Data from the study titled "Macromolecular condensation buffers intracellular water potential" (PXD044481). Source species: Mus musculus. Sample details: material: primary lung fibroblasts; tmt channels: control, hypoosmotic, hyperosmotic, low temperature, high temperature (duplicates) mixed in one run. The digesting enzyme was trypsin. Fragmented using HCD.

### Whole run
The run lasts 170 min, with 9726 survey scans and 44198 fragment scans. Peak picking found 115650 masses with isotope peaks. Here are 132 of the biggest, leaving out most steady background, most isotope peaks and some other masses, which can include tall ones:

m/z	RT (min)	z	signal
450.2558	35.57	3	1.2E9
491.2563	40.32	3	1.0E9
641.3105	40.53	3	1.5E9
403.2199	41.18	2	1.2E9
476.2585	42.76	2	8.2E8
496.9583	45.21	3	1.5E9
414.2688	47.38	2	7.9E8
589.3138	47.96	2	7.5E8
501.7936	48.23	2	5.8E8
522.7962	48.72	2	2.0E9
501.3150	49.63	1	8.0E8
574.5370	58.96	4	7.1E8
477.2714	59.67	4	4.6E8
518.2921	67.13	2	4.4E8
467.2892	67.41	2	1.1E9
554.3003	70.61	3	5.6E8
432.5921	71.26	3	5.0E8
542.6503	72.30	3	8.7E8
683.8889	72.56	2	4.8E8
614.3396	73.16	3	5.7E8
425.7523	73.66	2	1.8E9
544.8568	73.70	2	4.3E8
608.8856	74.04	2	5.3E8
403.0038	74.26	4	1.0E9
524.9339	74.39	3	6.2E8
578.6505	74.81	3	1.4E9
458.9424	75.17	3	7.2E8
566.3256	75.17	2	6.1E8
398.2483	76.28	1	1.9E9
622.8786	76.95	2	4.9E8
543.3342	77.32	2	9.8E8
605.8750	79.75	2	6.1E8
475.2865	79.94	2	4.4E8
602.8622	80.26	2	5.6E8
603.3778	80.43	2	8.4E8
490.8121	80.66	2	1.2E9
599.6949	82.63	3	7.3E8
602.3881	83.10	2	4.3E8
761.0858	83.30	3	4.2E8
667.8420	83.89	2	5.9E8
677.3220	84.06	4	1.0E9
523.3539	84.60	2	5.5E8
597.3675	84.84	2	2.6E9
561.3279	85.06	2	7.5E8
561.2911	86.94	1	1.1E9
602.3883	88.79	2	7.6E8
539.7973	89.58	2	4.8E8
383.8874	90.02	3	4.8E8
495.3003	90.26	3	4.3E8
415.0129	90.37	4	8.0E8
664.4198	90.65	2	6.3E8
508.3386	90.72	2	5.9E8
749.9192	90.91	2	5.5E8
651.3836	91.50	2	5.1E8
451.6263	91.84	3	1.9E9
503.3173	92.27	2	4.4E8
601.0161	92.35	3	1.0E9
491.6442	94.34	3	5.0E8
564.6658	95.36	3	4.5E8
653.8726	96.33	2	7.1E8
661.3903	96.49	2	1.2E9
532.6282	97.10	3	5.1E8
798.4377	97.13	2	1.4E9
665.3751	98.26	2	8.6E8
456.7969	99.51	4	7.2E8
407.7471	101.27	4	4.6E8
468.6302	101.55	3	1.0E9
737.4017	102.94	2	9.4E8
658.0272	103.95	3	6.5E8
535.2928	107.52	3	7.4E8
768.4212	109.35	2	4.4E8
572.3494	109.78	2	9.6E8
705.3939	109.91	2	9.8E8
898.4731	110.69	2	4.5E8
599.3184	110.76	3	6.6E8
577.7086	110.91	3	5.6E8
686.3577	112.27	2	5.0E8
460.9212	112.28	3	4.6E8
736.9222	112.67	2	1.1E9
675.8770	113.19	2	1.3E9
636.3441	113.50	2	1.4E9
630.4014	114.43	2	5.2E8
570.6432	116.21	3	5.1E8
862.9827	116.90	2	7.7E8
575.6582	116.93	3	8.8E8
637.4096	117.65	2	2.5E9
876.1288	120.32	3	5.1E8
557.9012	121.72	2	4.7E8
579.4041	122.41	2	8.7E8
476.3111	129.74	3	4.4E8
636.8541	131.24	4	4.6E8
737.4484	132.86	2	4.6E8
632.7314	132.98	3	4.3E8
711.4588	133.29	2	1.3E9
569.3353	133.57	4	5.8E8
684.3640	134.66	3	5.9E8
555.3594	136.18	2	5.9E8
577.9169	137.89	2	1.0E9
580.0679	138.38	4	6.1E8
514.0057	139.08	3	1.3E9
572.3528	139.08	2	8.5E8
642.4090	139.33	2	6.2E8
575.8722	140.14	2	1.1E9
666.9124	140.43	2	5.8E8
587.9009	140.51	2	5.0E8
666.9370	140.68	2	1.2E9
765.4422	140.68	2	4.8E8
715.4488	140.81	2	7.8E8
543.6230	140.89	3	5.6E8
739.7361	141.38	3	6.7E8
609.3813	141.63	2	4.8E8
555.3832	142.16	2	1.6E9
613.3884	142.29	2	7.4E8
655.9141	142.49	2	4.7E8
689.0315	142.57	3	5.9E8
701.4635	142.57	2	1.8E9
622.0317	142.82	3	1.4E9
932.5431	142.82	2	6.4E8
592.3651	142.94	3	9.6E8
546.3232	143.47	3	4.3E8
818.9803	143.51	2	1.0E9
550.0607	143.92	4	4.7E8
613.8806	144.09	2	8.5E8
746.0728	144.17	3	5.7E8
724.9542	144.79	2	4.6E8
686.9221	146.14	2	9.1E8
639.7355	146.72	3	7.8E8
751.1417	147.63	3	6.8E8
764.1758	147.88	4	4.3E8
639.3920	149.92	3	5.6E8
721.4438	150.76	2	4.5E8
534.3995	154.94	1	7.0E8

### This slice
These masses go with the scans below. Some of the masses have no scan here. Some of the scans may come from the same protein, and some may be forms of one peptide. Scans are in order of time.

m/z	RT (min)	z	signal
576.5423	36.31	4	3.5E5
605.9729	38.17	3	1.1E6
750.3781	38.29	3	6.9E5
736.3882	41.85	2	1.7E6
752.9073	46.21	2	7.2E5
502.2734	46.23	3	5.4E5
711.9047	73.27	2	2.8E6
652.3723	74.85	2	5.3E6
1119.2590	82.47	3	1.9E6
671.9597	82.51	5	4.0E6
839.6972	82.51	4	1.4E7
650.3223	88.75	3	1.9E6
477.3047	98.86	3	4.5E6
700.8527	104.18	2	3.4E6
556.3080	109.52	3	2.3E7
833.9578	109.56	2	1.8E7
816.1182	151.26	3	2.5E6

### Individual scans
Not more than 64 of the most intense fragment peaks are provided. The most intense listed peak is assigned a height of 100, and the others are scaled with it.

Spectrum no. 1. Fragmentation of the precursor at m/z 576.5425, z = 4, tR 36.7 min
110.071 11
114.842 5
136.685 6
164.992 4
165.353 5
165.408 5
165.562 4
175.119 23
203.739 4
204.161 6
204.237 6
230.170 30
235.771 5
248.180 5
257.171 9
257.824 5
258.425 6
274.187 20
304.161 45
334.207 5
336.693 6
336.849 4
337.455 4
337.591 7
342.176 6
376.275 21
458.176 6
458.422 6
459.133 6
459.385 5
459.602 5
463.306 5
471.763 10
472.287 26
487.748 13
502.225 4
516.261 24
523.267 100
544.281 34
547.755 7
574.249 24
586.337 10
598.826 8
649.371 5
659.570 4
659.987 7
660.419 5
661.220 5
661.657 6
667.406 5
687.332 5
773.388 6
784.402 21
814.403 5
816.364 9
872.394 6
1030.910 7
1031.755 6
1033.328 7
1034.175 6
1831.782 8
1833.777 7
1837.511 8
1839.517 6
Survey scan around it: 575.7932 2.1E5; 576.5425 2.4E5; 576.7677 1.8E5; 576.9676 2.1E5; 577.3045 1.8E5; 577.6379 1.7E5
Leading candidate: [TMT6plex]-DGNPGSDGPPGRDGQPGHK[TMT6plex]
Confidence in the match: good
From: Collagen alpha-2(I) chain (Col1a2, Q01149)
Peak labels: intact tag 230.170, b3 516.261, y1 376.275, imm(H) 110.071, y2++ 257.171, b7 872.394, y4++ 334.207, y4 667.406

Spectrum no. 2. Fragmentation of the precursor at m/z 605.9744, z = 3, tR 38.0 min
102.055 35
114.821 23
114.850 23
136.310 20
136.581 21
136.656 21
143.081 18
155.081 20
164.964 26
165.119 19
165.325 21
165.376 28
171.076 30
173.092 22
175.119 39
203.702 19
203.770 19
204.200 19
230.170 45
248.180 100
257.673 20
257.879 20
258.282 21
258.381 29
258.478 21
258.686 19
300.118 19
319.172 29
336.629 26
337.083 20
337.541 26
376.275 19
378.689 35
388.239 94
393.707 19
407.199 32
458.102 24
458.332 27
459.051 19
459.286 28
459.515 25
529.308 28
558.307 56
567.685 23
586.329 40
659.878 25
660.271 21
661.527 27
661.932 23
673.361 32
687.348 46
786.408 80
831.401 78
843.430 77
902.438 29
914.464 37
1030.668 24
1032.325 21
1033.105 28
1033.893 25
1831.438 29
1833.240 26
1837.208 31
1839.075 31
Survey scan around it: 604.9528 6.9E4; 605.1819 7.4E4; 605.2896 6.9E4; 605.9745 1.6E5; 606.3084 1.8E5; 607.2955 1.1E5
Leading candidate: [TMT6plex]-GTP[Oxidation]GESGAAGP[Oxidation]SGPIGSR
Confidence in the match: fair
From: Collagen alpha-2(I) chain (Col1a2, Q01149), if the peptide is right
Peak labels: b2 388.239, y8 786.408, b7 831.401, y9 843.430, b4 558.307, b5 687.348, intact tag 230.170, y6 586.329, y1 175.119, y10 914.464, imm(E) 102.055, y7 673.361, y3 319.172, b8 902.438, y5 529.308, y8++ 393.707, internal P[Oxidation]GE 300.118

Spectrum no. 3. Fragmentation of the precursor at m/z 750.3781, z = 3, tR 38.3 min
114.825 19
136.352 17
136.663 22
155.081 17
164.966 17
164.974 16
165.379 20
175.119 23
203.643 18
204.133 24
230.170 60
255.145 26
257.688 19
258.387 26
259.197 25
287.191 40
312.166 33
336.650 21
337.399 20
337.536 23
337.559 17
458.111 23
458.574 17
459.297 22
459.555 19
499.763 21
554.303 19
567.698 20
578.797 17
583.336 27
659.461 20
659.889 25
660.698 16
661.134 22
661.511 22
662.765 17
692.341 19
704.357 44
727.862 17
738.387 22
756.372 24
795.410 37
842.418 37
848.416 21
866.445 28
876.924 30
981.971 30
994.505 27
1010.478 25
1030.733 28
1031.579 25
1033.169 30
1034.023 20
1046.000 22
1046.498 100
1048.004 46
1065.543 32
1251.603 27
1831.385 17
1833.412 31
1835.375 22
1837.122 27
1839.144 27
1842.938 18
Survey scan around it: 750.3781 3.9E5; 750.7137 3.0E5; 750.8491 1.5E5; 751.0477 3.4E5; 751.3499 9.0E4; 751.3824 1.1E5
Leading candidate: [TMT6plex]-GPAGASGDRGEAGAAGPSGPAGPR
Confidence in the match: firm
From: Collagen alpha-2(I) chain (Col1a2, Q01149)
Peak labels: intact tag 230.170, y16++ 704.357, b1 287.191, b8 842.418, y9 795.410, y3-NH3 312.166, y13 1065.543, b19++ 876.924, y23++ 981.971, y10 866.445, y15 1251.603, y12 994.505, b5 583.336, y2-NH3 255.145, a1 259.197, b16++ 756.372, y1 175.119, y8 738.387, b9++ 499.763, b18++ 848.416, b14++ 692.341, y6 554.303, b15++ 727.862

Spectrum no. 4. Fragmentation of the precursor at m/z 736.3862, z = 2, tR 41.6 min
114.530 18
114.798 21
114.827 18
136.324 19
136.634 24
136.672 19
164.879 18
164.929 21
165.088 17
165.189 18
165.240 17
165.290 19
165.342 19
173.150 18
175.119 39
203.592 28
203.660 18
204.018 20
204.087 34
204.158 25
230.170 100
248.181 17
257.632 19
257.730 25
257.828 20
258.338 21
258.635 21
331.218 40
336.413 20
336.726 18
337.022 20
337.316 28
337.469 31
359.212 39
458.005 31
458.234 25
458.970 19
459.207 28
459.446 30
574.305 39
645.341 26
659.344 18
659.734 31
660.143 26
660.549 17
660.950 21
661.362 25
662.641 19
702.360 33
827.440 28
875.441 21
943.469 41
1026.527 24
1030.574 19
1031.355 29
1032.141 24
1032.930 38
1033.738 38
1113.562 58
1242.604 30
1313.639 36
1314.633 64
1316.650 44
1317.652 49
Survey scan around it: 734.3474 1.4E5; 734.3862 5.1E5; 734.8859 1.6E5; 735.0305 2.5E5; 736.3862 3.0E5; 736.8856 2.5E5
Leading candidate: [TMT6plex]-ESGAAGPSGPIGSR
Confidence in the match: firm
From: Collagen alpha-2(I) chain (Col1a2, Q01149)
Peak labels: intact tag 230.170, y13 1113.562, b9 943.469, a1 331.218, b1 359.212, b4 574.305, y1 175.119, b6 702.360, y9 827.440, b5 645.341, y12 1026.527

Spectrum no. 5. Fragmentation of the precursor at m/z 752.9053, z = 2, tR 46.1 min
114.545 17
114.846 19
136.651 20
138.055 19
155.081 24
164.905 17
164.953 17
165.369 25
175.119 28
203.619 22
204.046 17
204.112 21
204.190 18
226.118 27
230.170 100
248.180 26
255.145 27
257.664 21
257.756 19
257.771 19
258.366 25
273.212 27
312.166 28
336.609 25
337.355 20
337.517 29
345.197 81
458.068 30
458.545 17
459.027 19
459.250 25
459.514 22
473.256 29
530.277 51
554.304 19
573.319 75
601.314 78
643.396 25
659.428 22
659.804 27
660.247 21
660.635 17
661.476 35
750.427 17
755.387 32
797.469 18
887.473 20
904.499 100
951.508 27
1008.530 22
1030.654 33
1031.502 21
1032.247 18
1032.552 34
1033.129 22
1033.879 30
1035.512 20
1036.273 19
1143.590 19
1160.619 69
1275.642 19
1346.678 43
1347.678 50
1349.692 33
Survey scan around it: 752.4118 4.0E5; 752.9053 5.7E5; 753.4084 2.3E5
Leading candidate: [TMT6plex]-DQGAPGPVGPAGPR
Confidence in the match: firm
From: Collagen alpha-2(I) chain (Col1a2, Q01149)
Peak labels: y10 904.499, intact tag 230.170, b1 345.197, b4 601.314, a4 573.319, y13 1160.619, b3 530.277, y12 1032.552, b6 755.387, b2 473.256, y1 175.119, y3-NH3 312.166, b8 951.508, y2-NH3 255.145, internal GAP 226.118, b9 1008.530, y10-NH3 887.473, y6 554.304, y13-NH3 1143.590, y8 750.427

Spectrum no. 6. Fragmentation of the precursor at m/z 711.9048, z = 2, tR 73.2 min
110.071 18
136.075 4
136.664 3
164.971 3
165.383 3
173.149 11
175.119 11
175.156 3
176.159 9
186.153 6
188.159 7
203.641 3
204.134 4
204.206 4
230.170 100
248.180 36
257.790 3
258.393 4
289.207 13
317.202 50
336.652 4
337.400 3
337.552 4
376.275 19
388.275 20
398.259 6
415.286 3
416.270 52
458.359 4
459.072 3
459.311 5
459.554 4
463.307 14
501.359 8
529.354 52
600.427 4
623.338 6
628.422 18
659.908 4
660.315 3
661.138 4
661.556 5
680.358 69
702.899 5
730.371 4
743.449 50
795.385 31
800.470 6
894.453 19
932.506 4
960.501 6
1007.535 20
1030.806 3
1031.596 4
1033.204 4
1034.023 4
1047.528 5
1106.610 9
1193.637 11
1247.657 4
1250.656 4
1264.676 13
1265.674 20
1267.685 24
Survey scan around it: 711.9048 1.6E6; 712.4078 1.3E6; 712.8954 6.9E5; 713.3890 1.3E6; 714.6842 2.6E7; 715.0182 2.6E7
Leading candidate: [TMT6plex]-SVLVDGC[Carbamidomethyl]SK[TMT6plex]
Confidence in the match: firm
From: Collagen alpha-2(I) chain (Col1a2, Q01149)
Peak labels: intact tag 230.170, y4 680.358, b3 529.354, b2 416.270, b1 317.202, b5 743.449, y5 795.385, y7 1007.535, a2 388.275, y6 894.453, y1 376.275, b4 628.422, y2 463.307, a1 289.207, y8 1106.610, a3 501.359, b6 800.470, b2-H2O 398.259, b7 960.501, y3 623.338, precursor-H2O++ 702.899, b8 1047.528, a4 600.427, a7 932.506

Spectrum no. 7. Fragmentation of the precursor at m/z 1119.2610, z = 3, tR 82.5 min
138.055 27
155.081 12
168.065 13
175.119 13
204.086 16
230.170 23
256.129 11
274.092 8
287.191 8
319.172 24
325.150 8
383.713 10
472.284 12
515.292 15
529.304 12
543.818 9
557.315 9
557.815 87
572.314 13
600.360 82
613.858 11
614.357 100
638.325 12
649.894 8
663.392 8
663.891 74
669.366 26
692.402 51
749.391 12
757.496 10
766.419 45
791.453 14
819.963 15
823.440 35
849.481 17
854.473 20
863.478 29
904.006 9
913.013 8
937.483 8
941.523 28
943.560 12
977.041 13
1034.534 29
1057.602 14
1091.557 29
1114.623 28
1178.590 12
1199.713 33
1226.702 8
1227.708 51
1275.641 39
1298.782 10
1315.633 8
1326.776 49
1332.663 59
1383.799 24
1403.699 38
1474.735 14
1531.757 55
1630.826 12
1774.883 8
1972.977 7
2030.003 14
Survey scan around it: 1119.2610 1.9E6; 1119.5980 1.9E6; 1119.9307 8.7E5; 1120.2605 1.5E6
Leading candidate: [TMT6plex]-GP[Oxidation]K[TMT6plex]GENGIVGPTGSVGAAGPSGPNGPPGPVGSR
Confidence in the match: good
From: Collagen alpha-2(I) chain (Col1a2, Q01149)
Peak labels: b8++ 614.357, b7++ 557.815, b9++ 663.891, y15 1332.663, y18 1531.757, b8 1227.708, b10++ 692.402, b9 1326.776, y8 766.419, y14 1275.641, y16 1403.699, y9 823.440, a8 1199.713, b14++ 863.478, y12 1091.557, y11 1034.534, b7 1114.623, b16++ 941.523, y7 669.366, b10 1383.799, y3 319.172, intact tag 230.170, b14-H2O++ 854.473, b13++ 819.963, y5 515.292, b12++ 791.453, y24 2030.003, y17 1474.735, b6 1057.602, y1 175.119, y6 572.314, b17++ 977.041, y8-NH3 749.391, y13 1178.590, b5++ 472.284, y14++ 638.325, b6++ 529.304, b5 943.560, y19 1630.826, internal GP 155.081, internal GPT 256.129, b3 757.496, a9 1298.782, y8++ 383.713, b15-H2O++ 904.006, b1 287.191, b15++ 913.013, y15-NH3 1315.633, y21 1774.883, y10 937.483, y23 1972.977

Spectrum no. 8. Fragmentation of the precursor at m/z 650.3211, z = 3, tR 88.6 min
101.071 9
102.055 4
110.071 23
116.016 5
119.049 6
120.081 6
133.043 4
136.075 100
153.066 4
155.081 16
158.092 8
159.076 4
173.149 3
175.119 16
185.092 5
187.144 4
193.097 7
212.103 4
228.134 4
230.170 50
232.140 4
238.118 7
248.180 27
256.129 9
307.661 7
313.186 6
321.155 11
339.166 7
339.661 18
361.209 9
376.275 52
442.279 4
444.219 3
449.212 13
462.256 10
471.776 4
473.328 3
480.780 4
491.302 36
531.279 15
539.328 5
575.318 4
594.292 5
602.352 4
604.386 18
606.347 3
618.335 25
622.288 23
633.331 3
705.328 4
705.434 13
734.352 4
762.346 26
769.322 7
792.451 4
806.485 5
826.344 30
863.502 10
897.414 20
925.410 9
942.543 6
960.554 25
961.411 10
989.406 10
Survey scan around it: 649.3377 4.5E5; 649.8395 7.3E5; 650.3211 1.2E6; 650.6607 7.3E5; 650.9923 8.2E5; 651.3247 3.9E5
Leading candidate: [TMT6plex]-MTC[Carbamidomethyl]M[Oxidation]GYPGTTLDK[TMT6plex]
Confidence in the match: firm
From: Alpha-N-acetylgalactosaminidase (Naga, Q9QWR8)
Peak labels: imm(Y) 136.075, y1 376.275, intact tag 230.170, y2 491.302, b5 826.344, b5-CH4SO 762.346, y7 960.554, b3 622.288, y3 604.386, internal PG 155.081, y4 705.434, b2 462.256, a6 961.411, b6 989.406, y6 863.502, b1 361.209, internal PGT 256.129, b6-CH4SO 925.410, b4 769.322, internal PGT-H2O 238.118, y7-H2O 942.543, a3 594.292, y5 806.485, imm(C(cam)) 133.043, y7-H2O++ 471.776, y7++ 480.780, internal GT 159.076, b4-CH4SO 705.328

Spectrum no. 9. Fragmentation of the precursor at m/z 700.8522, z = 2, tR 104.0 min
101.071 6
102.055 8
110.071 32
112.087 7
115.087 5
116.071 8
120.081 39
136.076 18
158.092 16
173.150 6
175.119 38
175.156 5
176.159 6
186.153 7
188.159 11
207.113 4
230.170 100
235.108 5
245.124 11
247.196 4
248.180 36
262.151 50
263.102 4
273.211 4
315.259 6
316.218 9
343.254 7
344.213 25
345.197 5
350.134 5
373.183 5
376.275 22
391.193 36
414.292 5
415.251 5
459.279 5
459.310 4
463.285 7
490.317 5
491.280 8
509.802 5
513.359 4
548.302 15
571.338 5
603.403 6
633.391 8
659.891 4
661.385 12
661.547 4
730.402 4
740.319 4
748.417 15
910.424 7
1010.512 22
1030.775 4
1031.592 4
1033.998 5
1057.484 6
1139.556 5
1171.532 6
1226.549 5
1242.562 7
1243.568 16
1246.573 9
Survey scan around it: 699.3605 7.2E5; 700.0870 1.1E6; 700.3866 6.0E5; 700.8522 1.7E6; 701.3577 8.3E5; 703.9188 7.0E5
Leading candidate: [TMT6plex]-NFGLSFDESR
Confidence in the match: firm
From: Alpha-N-acetylgalactosaminidase (Naga, Q9QWR8)
Peak labels: intact tag 230.170, y2 262.151, imm(F) 120.081, y1 175.119, y3 391.193, b1 344.213, b7 1010.512, y1-NH3 158.092, b3 548.302, b5 748.417, b4 661.385, y2-NH3 245.124, a1 316.218, imm(E) 102.055, b2 491.280, a4 633.391, y8 910.424, a2 463.285, imm(R-NH3) 112.087, y9 1057.484, b8 1139.556, y3-H2O 373.183, internal SFD 350.134, internal SF 235.108, b5-H2O 730.402, y6 740.319, internal FD 263.102, internal SF-CO 207.113

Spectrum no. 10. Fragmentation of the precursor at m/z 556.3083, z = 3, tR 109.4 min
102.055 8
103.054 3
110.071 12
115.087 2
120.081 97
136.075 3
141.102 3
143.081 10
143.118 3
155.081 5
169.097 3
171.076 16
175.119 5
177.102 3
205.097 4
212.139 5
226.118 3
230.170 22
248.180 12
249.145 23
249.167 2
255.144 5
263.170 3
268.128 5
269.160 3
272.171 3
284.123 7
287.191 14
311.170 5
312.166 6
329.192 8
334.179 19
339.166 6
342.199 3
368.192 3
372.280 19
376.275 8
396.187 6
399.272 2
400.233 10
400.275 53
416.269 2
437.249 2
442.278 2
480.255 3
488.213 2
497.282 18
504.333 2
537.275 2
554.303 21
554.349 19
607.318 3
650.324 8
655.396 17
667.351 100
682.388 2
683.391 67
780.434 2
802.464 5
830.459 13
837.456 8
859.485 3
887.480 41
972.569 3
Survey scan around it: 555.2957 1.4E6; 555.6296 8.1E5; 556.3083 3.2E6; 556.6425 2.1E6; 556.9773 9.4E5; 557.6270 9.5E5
Leading candidate: [TMT6plex]-GLPGEFGLP[Oxidation]GPAGPR
Confidence in the match: good
From: Collagen alpha-2(I) chain (Col1a2, Q01149)
Peak labels: y7 667.351, imm(F) 120.081, b5 683.391, b2 400.275, b7 887.480, y5++ 249.145, intact tag 230.170, y6 554.303, a2 372.280, y7++ 334.179, b4 554.349, y5 497.282, a5 655.396, internal P[Oxidation]G 171.076, b1 287.191, b6 830.459, y4 400.233, internal P[Oxidation]G-CO 143.081, y9 837.456, y7-NH3 650.324, y3 329.192, imm(E) 102.055, internal PGE 284.123, internal P[Oxidation]GPAG 396.187, y3-NH3 312.166, internal P[Oxidation]GPA 339.166, y2-NH3 255.144, internal PG 155.081, a6 802.464, y1 175.119, internal P[Oxidation]GP 268.128, internal FG 205.097, internal GPA 226.118, a7 859.485, y5-NH3 480.255, internal PA 169.097, internal PA-CO 141.102, y2 272.171, internal FG-CO 177.102, y6-NH3 537.275, internal PGEFG 488.213, y8 780.434

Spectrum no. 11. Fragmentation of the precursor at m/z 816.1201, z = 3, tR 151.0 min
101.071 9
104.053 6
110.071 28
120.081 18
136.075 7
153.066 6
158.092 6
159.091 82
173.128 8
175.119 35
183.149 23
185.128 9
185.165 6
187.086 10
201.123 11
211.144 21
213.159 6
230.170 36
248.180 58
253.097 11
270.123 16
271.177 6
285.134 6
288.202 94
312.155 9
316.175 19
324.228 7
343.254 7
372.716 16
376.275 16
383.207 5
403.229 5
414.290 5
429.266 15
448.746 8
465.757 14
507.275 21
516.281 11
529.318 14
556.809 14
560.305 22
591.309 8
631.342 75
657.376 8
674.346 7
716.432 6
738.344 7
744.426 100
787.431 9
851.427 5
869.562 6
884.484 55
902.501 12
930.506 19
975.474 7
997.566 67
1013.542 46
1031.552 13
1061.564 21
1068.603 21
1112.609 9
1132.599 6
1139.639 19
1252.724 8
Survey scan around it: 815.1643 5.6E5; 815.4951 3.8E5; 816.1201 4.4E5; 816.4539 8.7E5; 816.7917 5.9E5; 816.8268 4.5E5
Leading candidate: [TMT6plex]-AQMALWTVLAAPLLM[Oxidation]STDLR
Confidence in the match: firm
From: Alpha-N-acetylgalactosaminidase (Naga, Q9QWR8)
Peak labels: b5 744.426, y2 288.202, imm(W) 159.091, b4 631.342, y9-CH4SO 997.566, b7-H2O 1013.542, intact tag 230.170, y1 175.119, internal PL-CO 183.149, b3 560.305, internal PL 211.144, y9 1061.564, y10-CH4SO 1068.603, y11-CH4SO 1139.639, b6 930.506, b2 429.266, b7 1031.552, internal TV 201.123, y7-CH4SO 787.431, b8-H2O 1112.609, internal AL 185.128, imm(Q) 101.071, y12-CH4SO 1252.724, y5 591.309, internal TV-CO 173.128, y6-CH4SO 674.346, internal PLL 324.228, y6 738.344, y10 1132.599, a5 716.432, internal VL 213.159, imm(M) 104.053, y1-NH3 158.092, y2-NH3 271.177, internal VL-CO 185.165, y3 403.229, y7 851.427

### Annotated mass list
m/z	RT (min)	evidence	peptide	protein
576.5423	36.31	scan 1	[TMT6plex]-DGNPGSDGPPGRDGQPGHK[TMT6plex]	Col1a2
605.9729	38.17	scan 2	[TMT6plex]-GTP[Oxidation]GESGAAGP[Oxidation]SGPIGSR (uncertain)	Col1a2, if the peptide is right
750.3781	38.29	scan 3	[TMT6plex]-GPAGASGDRGEAGAAGPSGPAGPR	Col1a2
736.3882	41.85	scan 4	[TMT6plex]-ESGAAGPSGPIGSR	Col1a2
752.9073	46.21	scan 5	[TMT6plex]-DQGAPGPVGPAGPR	Col1a2
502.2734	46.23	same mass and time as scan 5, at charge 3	[TMT6plex]-DQGAPGPVGPAGPR	Col1a2
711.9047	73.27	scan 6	[TMT6plex]-SVLVDGC[Carbamidomethyl]SK[TMT6plex]	Col1a2
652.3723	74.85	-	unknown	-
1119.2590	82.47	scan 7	[TMT6plex]-GP[Oxidation]K[TMT6plex]GENGIVGPTGSVGAAGPSGPNGPPGPVGSR	Col1a2
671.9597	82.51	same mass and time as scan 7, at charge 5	[TMT6plex]-GP[Oxidation]K[TMT6plex]GENGIVGPTGSVGAAGPSGPNGPPGPVGSR	Col1a2
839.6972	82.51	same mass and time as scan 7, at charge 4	[TMT6plex]-GP[Oxidation]K[TMT6plex]GENGIVGPTGSVGAAGPSGPNGPPGPVGSR	Col1a2
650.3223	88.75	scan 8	[TMT6plex]-MTC[Carbamidomethyl]M[Oxidation]GYPGTTLDK[TMT6plex]	Naga
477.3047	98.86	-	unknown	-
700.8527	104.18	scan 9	[TMT6plex]-NFGLSFDESR	Naga
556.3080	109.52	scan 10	[TMT6plex]-GLPGEFGLP[Oxidation]GPAGPR	Col1a2
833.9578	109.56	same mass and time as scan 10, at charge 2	[TMT6plex]-GLPGEFGLP[Oxidation]GPAGPR	Col1a2
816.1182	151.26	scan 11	[TMT6plex]-AQMALWTVLAAPLLM[Oxidation]STDLR	Naga

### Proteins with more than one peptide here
- Scans 1, 3, 4, 5, 6, 7 and 10: 7 peptides of Collagen alpha-2(I) chain (Col1a2, Q01149). These scans cover residues 580-594, 602-615, 691-714, 751-783, 933-951, 1046-1059 and 1317-1325 of its 1372 residues. Scan 2 may belong here too.
- Scans 8, 9 and 11: 3 peptides of Alpha-N-acetylgalactosaminidase (Naga, Q9QWR8). These scans cover residues 125-137 and 258-287 of its 415 residues.